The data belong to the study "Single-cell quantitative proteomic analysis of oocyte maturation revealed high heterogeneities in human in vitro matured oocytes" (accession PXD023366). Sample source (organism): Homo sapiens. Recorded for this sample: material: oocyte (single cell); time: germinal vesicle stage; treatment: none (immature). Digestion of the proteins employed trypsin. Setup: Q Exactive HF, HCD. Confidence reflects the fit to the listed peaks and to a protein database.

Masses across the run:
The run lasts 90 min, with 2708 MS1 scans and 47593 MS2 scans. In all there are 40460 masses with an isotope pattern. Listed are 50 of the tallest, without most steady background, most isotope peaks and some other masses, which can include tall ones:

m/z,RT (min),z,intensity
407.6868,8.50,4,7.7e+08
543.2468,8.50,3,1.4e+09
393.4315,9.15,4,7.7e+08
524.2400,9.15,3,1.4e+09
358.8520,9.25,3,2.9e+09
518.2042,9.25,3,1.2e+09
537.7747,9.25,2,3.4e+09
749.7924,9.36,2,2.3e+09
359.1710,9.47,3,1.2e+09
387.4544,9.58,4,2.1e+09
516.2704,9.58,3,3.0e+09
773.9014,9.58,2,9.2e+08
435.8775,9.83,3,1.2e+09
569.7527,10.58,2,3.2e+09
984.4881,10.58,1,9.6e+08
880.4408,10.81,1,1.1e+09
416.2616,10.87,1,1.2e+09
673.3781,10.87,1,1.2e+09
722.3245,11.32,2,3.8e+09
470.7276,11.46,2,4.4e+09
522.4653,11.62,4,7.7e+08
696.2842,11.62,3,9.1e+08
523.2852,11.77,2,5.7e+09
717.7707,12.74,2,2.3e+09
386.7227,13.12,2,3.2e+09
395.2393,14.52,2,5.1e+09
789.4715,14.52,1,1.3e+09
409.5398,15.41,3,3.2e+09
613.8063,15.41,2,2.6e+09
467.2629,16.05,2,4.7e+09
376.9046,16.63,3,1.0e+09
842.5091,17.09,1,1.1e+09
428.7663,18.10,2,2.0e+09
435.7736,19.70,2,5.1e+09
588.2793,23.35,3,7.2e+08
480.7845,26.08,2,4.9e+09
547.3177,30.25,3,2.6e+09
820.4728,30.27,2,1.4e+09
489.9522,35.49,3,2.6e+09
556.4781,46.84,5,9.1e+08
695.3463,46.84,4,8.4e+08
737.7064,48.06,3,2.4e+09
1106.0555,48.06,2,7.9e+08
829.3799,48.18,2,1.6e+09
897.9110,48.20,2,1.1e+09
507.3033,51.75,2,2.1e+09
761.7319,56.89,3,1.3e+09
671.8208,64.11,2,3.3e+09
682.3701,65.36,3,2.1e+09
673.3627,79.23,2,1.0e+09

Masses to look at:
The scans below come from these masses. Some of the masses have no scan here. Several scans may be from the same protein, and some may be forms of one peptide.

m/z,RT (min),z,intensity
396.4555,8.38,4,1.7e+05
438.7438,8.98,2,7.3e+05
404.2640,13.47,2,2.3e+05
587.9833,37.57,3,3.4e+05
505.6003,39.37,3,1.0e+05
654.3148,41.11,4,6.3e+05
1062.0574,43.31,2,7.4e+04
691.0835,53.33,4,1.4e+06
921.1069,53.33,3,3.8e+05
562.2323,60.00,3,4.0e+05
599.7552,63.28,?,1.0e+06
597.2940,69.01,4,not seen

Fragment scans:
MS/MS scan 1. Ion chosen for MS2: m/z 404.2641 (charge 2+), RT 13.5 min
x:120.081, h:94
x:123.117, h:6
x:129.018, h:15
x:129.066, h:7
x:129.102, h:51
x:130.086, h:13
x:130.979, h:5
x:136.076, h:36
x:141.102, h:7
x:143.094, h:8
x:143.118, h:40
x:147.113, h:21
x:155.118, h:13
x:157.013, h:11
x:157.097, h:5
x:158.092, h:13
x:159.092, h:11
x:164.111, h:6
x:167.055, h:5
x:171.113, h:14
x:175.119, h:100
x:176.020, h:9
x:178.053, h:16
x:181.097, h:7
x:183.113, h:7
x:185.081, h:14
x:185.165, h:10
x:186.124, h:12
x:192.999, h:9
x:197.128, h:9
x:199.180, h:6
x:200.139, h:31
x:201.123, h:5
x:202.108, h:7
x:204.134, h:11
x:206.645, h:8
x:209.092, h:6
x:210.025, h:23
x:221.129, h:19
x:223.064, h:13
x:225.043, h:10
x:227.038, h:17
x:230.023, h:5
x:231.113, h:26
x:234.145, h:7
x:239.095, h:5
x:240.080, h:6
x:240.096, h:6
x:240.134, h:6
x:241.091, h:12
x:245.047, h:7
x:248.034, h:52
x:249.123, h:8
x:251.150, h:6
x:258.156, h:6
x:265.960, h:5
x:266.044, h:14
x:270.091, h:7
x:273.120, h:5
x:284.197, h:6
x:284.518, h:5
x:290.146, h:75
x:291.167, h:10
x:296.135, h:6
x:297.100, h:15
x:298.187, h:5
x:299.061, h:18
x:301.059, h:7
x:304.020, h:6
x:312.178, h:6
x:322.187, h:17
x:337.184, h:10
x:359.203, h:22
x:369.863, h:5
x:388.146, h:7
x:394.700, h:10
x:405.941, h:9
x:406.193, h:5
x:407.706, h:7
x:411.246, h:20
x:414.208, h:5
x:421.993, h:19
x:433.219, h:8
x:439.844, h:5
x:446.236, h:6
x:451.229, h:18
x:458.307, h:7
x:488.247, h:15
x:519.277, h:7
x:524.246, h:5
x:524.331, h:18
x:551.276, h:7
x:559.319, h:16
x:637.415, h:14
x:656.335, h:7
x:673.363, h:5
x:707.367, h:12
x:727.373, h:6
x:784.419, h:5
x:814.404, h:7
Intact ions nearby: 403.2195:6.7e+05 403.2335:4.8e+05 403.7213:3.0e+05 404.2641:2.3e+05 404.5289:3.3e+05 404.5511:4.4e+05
Potential peptides:
* GLLLVHR | low
* GILIVHR | low
I/L variants: identical fragment masses.
Identified fragments under the best match: 175.12 is y1 | 312.18 is y2 | 411.25 is y3 | 524.33 is y4 | 637.42 is y5 | 171.11 is b2 | 284.20 is b3 | 158.09 is y1-NH3 | 143.12 is a2

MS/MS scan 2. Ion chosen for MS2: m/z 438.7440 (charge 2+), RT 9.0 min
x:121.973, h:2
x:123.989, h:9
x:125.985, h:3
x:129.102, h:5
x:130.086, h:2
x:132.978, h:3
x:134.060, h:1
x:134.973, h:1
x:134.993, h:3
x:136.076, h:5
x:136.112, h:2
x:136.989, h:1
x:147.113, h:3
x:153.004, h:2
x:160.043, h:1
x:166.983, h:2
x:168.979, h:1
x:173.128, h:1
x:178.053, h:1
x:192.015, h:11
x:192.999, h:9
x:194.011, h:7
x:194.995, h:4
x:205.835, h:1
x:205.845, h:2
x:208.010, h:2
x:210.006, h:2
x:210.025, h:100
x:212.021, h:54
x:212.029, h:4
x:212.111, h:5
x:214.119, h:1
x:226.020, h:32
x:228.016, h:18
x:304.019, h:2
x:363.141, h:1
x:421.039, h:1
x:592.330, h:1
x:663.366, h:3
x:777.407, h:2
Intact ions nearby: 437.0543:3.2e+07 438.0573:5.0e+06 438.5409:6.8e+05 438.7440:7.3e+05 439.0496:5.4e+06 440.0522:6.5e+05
Potential peptides:
* VNASASSLK | high
Identified fragments: 147.11 is y1 | 592.33 is y6 | 663.37 is y7 | 777.41 is y8 | 214.12 is b2 | 129.10 is y1-H2O | 130.09 is y1-NH3

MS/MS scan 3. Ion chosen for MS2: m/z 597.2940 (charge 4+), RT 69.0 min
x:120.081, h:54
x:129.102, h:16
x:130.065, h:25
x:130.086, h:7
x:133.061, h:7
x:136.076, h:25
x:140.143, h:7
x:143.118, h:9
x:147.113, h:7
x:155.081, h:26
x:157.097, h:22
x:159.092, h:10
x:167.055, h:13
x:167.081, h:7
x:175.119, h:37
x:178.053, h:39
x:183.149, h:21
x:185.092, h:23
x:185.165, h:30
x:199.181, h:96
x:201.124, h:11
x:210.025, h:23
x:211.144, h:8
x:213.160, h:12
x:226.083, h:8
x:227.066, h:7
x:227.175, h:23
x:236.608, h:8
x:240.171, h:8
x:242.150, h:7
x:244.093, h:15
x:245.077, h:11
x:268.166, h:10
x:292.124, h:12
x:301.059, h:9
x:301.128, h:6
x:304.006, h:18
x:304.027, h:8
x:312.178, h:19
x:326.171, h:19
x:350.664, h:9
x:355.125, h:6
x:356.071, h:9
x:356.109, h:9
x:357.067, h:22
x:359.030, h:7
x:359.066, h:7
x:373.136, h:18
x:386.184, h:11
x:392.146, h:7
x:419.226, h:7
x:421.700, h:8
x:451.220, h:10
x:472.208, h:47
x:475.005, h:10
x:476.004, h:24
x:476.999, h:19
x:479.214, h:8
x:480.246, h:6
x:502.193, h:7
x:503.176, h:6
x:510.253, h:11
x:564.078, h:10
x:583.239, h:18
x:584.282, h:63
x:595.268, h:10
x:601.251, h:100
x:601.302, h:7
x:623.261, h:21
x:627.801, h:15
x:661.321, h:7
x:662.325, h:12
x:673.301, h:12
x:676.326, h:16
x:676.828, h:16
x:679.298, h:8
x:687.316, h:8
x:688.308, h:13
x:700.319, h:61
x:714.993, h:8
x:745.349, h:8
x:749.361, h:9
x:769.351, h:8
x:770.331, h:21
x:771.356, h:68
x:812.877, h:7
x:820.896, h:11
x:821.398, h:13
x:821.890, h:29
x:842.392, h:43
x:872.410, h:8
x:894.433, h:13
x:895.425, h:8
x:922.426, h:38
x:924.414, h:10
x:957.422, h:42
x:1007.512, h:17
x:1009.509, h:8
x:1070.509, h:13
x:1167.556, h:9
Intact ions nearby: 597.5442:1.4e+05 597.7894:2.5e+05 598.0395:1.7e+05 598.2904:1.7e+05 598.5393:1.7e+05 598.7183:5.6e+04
Potential peptides: no confident match

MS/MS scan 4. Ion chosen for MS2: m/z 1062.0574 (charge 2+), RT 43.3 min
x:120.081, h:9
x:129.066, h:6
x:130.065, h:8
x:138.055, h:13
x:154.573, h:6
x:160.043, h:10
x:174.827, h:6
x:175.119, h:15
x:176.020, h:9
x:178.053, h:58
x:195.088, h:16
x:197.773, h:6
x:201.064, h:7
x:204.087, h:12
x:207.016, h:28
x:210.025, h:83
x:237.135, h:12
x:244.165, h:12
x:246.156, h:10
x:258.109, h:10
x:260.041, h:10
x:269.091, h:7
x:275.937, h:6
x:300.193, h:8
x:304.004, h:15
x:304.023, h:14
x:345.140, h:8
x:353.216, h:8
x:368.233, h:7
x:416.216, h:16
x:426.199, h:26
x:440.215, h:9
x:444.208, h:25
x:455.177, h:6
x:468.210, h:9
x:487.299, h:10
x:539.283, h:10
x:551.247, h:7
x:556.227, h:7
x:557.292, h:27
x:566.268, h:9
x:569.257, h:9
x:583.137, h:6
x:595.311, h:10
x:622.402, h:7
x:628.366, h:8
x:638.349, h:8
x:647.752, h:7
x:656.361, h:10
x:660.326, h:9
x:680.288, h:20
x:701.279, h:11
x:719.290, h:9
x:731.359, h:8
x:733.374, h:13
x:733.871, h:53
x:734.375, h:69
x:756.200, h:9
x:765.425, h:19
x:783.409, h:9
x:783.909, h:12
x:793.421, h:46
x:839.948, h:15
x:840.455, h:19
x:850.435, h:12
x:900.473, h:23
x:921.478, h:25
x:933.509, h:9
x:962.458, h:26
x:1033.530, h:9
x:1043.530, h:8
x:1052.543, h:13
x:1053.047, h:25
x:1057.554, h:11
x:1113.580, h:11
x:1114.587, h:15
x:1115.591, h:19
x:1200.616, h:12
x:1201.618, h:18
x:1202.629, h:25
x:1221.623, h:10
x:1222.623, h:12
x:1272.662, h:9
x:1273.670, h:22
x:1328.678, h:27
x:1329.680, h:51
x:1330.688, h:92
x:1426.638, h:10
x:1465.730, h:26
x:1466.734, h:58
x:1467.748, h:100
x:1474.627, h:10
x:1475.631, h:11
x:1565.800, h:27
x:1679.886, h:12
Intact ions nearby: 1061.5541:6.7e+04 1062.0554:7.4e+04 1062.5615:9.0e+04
Potential peptides:
* AGESVLVHGASGGVGLAACQIAR | very high
Identified fragments: 175.12 is y1 | 246.16 is y2 | 487.30 is y4 | 1115.59 is y12 | 1202.63 is y13 | 1273.67 is y14 | 1330.69 is y15 | 1467.75 is y16 | 734.38 is y16²⁺ | 783.91 is y17²⁺ | 1679.89 is y18 | 840.46 is y18²⁺ | 933.51 is y20²⁺ | 129.07 is b2 | 258.11 is b3 | 345.14 is b4 | 444.21 is b5 | 557.29 is b6 | 656.36 is b7 | 793.42 is b8 | 850.44 is b9 | 921.48 is b10 | 1221.62 is b14 | 426.20 is b5-H2O | 539.28 is b6-H2O | 638.35 is b7-H2O | 416.22 is a5 | 628.37 is a7 | 765.43 is a8 | 1053.05 is precursor-H2O²⁺ | 300.19 is SVL internal | 1222.62 is b14 M+1

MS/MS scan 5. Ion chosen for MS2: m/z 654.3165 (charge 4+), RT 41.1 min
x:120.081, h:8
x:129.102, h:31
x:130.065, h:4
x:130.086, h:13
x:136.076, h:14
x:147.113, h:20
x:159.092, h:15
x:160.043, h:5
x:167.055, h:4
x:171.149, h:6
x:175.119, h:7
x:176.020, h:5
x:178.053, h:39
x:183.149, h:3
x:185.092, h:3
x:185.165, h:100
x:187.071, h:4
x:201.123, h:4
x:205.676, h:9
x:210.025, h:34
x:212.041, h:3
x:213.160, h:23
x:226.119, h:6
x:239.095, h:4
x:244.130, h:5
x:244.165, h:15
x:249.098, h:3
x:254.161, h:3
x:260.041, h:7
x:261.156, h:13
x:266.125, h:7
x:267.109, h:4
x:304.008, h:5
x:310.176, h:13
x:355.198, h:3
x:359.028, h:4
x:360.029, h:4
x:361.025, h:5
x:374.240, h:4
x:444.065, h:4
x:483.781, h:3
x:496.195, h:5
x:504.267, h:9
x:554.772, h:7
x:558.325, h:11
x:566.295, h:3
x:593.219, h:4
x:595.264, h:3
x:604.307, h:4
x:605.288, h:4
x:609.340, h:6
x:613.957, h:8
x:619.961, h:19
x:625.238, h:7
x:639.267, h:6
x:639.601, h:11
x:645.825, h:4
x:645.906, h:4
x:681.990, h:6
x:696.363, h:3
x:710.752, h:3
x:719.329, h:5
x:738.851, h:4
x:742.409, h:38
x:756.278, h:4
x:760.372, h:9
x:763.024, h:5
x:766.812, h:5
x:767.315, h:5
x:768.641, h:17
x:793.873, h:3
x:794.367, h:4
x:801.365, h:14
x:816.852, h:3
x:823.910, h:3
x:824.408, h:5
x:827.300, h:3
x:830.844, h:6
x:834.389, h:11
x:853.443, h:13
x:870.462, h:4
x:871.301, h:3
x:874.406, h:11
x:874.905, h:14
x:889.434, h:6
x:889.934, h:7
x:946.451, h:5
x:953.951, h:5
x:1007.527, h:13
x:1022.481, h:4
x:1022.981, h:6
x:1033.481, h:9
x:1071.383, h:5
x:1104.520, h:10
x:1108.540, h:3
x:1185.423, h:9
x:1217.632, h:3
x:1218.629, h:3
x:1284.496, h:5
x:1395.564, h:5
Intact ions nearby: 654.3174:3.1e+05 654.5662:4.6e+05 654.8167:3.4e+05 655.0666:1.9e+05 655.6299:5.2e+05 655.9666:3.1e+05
Potential peptides:
* IVDGWHEMDAENPLHQPSPSLNK | very high
Identified fragments: 147.11 is y1 | 261.16 is y2 | 374.24 is y3 | 558.33 is y5 | 742.41 is y7 | 870.46 is y8 | 1007.53 is y9 | 504.27 is y9²⁺ | 609.34 is y11²⁺ | 823.91 is y15²⁺ | 889.43 is y16²⁺ | 953.95 is y17²⁺ | 1022.48 is y18²⁺ | 681.99 is y18³⁺ | 763.02 is y20³⁺ | 801.37 is y21³⁺ | 834.39 is y22³⁺ | 213.16 is b2 | 129.10 is y1-H2O | 130.09 is y1-NH3 | 244.13 is y2-NH3 | 853.44 is y8-NH3 | 310.18 is b3-H2O | 185.17 is a2 | 496.20 is DGWH internal | 159.09 is imm W | 824.41 is y15²⁺ M+1 | 889.93 is y16²⁺ M+1 | 1022.98 is y18²⁺ M+1

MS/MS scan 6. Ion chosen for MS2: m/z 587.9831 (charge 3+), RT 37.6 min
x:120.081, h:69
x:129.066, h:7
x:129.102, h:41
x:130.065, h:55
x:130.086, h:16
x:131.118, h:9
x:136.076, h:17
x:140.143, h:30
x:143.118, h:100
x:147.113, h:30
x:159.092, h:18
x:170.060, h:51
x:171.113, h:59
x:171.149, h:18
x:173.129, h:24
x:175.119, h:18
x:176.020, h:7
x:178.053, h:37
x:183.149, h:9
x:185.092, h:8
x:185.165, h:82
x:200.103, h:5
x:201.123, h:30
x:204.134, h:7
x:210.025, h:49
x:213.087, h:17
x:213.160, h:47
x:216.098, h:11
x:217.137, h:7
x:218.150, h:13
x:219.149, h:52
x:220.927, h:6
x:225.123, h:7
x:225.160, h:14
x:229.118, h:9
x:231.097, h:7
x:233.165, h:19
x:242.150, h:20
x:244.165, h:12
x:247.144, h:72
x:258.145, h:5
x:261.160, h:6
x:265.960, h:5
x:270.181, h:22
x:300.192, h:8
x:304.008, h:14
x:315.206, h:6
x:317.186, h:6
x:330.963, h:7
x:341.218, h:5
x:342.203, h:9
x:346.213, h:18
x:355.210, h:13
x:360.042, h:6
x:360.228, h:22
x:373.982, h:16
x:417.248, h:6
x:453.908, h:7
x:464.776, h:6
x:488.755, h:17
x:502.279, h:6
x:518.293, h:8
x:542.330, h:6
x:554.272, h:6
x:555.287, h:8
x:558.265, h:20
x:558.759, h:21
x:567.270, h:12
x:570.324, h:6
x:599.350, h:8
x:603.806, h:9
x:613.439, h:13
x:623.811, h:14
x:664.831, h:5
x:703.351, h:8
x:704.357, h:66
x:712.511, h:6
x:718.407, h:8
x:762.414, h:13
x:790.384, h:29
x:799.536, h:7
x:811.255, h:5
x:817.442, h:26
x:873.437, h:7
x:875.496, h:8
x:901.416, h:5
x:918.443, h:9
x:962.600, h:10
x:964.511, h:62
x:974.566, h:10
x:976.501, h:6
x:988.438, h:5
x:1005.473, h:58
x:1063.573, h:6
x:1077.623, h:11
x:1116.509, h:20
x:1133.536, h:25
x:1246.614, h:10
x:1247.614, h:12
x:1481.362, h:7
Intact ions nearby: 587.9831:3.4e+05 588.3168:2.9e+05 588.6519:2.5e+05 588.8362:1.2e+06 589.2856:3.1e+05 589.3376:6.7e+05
Potential peptides:
* GIVFVIQSQSNSFHAK | very high
Identified fragments: 147.11 is y1 | 218.15 is y2 | 355.21 is y3 | 502.28 is y4 | 703.35 is y6 | 790.38 is y7 | 918.44 is y8 | 1005.47 is y9 | 1133.54 is y10 | 567.27 is y10²⁺ | 1246.61 is y11 | 623.81 is y11²⁺ | 171.11 is b2 | 270.18 is b3 | 417.25 is b4 | 129.10 is y1-H2O | 130.09 is y1-NH3 | 201.12 is y2-NH3 | 901.42 is y8-NH3 | 988.44 is y9-NH3 | 1116.51 is y10-NH3 | 558.27 is y10-H2O²⁺ | 558.76 is y10-NH3²⁺ | 664.83 is y12-NH3²⁺ | 143.12 is a2 | 341.22 is VIQ internal | 346.21 is VFV internal | 120.08 is imm F | 1247.61 is y11 M+1
Looks chimeric with: LVFLGEQSVGK (2+, m/z 588.84): 204.13 is y2 | 213.16 is b2 | 360.23 is b3 | 518.29 is y5 | 704.36 is y7 | 817.44 is y8 | 964.51 is y9 | 1063.57 is y10

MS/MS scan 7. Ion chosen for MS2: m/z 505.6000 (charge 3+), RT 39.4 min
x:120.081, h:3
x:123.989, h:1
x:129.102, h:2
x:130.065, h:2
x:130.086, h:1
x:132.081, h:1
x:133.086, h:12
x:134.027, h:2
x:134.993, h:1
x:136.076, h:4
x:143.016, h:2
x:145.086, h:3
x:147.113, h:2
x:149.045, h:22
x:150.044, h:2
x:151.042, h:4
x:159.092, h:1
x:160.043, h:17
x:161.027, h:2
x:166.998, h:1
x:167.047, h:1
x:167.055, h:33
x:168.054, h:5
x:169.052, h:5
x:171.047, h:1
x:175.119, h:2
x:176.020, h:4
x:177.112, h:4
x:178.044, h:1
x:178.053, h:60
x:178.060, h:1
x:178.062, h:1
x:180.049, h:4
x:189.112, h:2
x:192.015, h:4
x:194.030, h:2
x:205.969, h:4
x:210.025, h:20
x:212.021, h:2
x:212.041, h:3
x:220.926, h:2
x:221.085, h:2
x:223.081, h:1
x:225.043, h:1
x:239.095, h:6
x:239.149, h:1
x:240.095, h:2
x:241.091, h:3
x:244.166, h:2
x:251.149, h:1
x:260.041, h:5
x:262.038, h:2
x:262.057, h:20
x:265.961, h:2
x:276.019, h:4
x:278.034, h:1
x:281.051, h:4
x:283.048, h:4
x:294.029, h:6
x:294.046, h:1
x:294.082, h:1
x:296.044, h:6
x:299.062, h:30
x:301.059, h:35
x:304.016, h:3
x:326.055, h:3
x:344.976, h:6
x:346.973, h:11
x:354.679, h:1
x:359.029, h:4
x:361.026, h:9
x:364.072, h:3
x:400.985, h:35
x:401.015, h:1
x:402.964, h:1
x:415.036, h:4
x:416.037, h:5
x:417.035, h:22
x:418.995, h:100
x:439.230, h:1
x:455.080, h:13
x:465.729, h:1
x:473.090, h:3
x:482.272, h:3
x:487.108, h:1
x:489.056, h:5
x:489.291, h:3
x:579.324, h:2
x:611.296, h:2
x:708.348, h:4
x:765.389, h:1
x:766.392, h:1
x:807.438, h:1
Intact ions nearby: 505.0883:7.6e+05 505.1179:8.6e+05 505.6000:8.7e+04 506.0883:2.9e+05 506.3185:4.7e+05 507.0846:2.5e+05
Potential peptides:
* RPLDPLDPC[+57.0215]LYR | high
Identified fragments: 175.12 is y1 | 611.30 is y4 | 708.35 is y5 | 354.68 is y5²⁺ | 482.27 is b4 | 579.32 is b5 | 807.44 is b7 | 136.08 is imm Y

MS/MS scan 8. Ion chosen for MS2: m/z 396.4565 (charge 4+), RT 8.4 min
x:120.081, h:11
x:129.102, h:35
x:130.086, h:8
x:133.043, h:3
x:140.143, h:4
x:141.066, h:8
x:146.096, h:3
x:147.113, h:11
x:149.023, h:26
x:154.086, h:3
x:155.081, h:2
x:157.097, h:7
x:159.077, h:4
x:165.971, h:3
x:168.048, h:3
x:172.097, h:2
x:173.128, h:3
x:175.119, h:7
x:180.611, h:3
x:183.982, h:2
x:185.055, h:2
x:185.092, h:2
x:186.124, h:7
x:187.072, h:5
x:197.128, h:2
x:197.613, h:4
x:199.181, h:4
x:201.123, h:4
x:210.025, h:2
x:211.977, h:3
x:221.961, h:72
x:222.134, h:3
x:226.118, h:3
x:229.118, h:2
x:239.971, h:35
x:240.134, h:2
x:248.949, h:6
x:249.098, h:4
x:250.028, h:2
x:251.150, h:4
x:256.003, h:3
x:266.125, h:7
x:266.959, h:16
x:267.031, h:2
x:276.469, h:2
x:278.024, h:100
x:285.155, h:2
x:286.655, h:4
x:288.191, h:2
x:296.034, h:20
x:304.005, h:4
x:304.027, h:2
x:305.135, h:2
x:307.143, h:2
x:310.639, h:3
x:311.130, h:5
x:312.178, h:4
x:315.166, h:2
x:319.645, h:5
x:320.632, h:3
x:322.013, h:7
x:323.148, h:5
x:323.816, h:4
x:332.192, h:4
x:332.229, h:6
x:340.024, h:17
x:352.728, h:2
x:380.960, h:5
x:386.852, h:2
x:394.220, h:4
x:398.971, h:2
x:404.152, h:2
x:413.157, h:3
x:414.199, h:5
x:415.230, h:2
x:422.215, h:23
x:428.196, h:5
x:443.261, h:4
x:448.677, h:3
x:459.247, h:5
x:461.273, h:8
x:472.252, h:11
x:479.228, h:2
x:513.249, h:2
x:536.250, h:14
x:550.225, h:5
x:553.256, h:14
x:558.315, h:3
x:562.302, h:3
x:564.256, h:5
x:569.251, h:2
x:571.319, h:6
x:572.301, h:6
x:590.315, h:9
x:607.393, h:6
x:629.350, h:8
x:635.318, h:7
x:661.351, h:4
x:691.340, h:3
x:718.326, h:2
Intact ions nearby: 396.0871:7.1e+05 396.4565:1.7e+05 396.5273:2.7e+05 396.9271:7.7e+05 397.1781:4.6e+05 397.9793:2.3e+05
Potential peptides:
* HLHDSQHVAVFHR | high
Identified fragments: 175.12 is y1 | 312.18 is y2 | 459.25 is y3 | 558.32 is y4 | 629.35 is y5 | 251.15 is b2 | 718.33 is b6 | 428.20 is b7²⁺ | 513.25 is b9²⁺ | 120.08 is imm F

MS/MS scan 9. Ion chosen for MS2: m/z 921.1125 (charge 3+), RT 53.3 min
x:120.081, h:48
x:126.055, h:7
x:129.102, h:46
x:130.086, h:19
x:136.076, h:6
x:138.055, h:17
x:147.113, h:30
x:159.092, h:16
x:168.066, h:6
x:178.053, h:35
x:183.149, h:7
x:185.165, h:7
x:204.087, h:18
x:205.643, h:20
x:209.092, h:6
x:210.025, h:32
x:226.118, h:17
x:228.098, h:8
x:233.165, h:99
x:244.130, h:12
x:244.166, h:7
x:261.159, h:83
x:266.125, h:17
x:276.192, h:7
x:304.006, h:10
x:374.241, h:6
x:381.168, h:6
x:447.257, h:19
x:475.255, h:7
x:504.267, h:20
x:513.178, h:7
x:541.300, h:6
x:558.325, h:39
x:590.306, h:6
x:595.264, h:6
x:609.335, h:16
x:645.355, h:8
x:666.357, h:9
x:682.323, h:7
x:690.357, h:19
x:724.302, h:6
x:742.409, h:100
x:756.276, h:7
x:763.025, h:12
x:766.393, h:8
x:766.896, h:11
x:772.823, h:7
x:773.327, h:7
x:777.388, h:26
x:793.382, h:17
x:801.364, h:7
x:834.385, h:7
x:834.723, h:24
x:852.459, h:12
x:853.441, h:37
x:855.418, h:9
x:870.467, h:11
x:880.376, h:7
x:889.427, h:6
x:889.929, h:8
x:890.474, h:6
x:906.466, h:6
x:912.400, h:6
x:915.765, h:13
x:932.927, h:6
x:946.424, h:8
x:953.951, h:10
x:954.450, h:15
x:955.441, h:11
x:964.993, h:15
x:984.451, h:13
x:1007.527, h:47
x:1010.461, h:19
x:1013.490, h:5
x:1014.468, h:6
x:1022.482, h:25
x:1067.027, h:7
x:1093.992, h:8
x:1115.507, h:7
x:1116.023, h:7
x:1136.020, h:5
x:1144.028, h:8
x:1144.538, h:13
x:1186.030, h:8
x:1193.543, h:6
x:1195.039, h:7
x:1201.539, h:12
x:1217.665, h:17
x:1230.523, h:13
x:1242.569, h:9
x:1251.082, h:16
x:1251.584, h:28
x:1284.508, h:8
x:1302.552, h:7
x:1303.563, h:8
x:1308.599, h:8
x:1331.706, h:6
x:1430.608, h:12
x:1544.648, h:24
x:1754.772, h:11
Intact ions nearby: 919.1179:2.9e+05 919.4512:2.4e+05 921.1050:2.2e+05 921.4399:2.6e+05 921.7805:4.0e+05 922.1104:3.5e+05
Compared with scan 5, this peptide measures about 147.08 Da heavier. Shared peaks include that scan's y9, y9²⁺, y11²⁺, y16²⁺, y17²⁺, y18²⁺, y21³⁺ and y22³⁺.
Potential peptides:
* FIVDGWHEMDAENPLHQPSPSLNK | very high
Identified fragments: 147.11 is y1 | 374.24 is y3 | 558.33 is y5 | 645.36 is y6 | 742.41 is y7 | 870.47 is y8 | 1007.53 is y9 | 504.27 is y9²⁺ | 1217.67 is y11 | 609.34 is y11²⁺ | 1331.71 is y12 | 666.36 is y12²⁺ | 766.39 is y14²⁺ | 889.43 is y16²⁺ | 953.95 is y17²⁺ | 1022.48 is y18²⁺ | 1144.03 is y20²⁺ | 1201.54 is y21²⁺ | 801.36 is y21³⁺ | 834.39 is y22³⁺ | 261.16 is b2 | 475.26 is b4 | 855.42 is b7 | 984.45 is b8 | 1115.51 is b9 | 1230.52 is b10 | 1430.61 is b12 | 1544.65 is b13 | 772.82 is b13²⁺ | 1754.77 is b15 | 946.42 is b16²⁺ | 1010.46 is b17²⁺ | 1251.08 is b22²⁺ | 129.10 is y1-H2O | 130.09 is y1-NH3 | 244.13 is y2-NH3 | 541.30 is y5-NH3 | 852.46 is y8-H2O | 853.44 is y8-NH3 | 1093.99 is b19-NH3²⁺ | 1186.03 is b21-NH3²⁺ | 1242.57 is b22-NH3²⁺ | 233.17 is a2 | 447.26 is a4 | 226.12 is QP internal | 266.13 is HQ internal | 381.17 is GWH internal | 513.18 is HEMD internal | 120.08 is imm F | 159.09 is imm W | 766.90 is y14²⁺ M+1 | 773.33 is b13²⁺ M+1 | 889.93 is y16²⁺ M+1 | 954.45 is y17²⁺ M+1 | 1144.54 is y20²⁺ M+1 | 1251.58 is b22²⁺ M+1

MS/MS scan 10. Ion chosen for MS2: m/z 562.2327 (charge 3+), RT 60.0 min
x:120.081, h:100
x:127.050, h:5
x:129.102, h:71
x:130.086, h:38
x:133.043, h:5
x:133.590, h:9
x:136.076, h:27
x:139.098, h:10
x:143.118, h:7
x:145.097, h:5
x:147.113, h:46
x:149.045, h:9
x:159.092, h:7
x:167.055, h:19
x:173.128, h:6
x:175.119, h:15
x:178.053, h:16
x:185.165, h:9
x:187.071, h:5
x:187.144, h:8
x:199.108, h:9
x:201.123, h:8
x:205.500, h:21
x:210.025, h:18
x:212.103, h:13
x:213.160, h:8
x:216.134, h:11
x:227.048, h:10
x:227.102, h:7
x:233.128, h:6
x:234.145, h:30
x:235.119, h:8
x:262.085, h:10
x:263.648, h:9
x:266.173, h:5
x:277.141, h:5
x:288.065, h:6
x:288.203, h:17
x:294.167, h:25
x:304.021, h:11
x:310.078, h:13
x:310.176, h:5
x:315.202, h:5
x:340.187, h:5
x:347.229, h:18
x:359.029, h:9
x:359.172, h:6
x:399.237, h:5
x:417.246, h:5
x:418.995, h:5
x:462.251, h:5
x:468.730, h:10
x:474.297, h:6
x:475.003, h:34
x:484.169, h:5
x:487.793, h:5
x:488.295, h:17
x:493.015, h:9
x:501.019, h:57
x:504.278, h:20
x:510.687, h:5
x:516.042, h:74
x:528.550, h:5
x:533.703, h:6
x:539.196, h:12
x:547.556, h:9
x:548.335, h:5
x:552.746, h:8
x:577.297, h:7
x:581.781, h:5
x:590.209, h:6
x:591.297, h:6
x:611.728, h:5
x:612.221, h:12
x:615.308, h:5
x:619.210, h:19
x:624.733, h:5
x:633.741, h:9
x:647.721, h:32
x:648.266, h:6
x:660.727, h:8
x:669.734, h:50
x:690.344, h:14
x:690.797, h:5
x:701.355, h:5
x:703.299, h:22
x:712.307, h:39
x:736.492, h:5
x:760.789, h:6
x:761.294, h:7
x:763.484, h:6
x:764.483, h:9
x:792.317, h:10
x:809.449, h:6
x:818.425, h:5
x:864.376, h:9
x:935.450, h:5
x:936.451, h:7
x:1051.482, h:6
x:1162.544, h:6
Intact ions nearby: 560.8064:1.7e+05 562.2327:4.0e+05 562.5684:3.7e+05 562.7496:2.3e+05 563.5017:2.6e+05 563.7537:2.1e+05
Potential peptides:
* TC[+57.0215]GFDFTGAVEDISK, carrying a calcium ion in place of two protons (+37.947 Da) at an undetermined site | high
Identified fragments: 147.11 is y1 | 234.15 is y2 | 347.23 is y3 | 462.25 is y4 | 591.30 is y5 | 818.43 is y8 | 712.31 is y13²⁺ | 792.32 is y14²⁺ | 528.55 is y14³⁺ | 262.09 is b2 | 129.10 is y1-H2O | 130.09 is y1-NH3 | 216.13 is y2-H2O | 703.30 is y13-H2O²⁺ | 120.08 is imm F | 133.04 is imm C(cam)

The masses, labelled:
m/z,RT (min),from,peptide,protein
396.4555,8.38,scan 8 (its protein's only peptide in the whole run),HLHDSQHVAVFHR,CPT1C (rests on one peptide)
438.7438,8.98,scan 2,VNASASSLK,FSCN1
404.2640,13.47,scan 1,GLLLVHR (I or L uncertain),B3GNT4 (or a close relative)
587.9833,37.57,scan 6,GIVFVIQSQSNSFHAK,B3GLCT
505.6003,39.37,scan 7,RPLDPLDPC[+57.0215]LYR,B3GNT4
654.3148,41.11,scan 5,IVDGWHEMDAENPLHQPSPSLNK,HADH
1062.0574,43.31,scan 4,AGESVLVHGASGGVGLAACQIAR,CRYZ
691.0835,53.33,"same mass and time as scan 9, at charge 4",FIVDGWHEMDAENPLHQPSPSLNK,HADH
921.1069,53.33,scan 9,FIVDGWHEMDAENPLHQPSPSLNK,HADH
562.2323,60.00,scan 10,TC[+57.0215]GFDFTGAVEDISK + a calcium ion in place of two protons (+37.947 Da) (site open),GOT2
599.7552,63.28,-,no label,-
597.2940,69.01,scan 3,no label,-

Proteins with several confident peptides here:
- Scans 1 and 7: 2 peptides of N-acetyllactosaminide beta-1,3-N-acetylglucosaminyltransferase 4 (B3GNT4, Q9C0J1). These scans cover residues 332-350 of its 378 residues. 1 of the peptides could also come from a close relative.
- Scans 5 and 9: 2 peptides of Hydroxyacyl-coenzyme A dehydrogenase, mitochondrial (HADH, Q16836). These scans cover residues 272-295 of its 314 residues.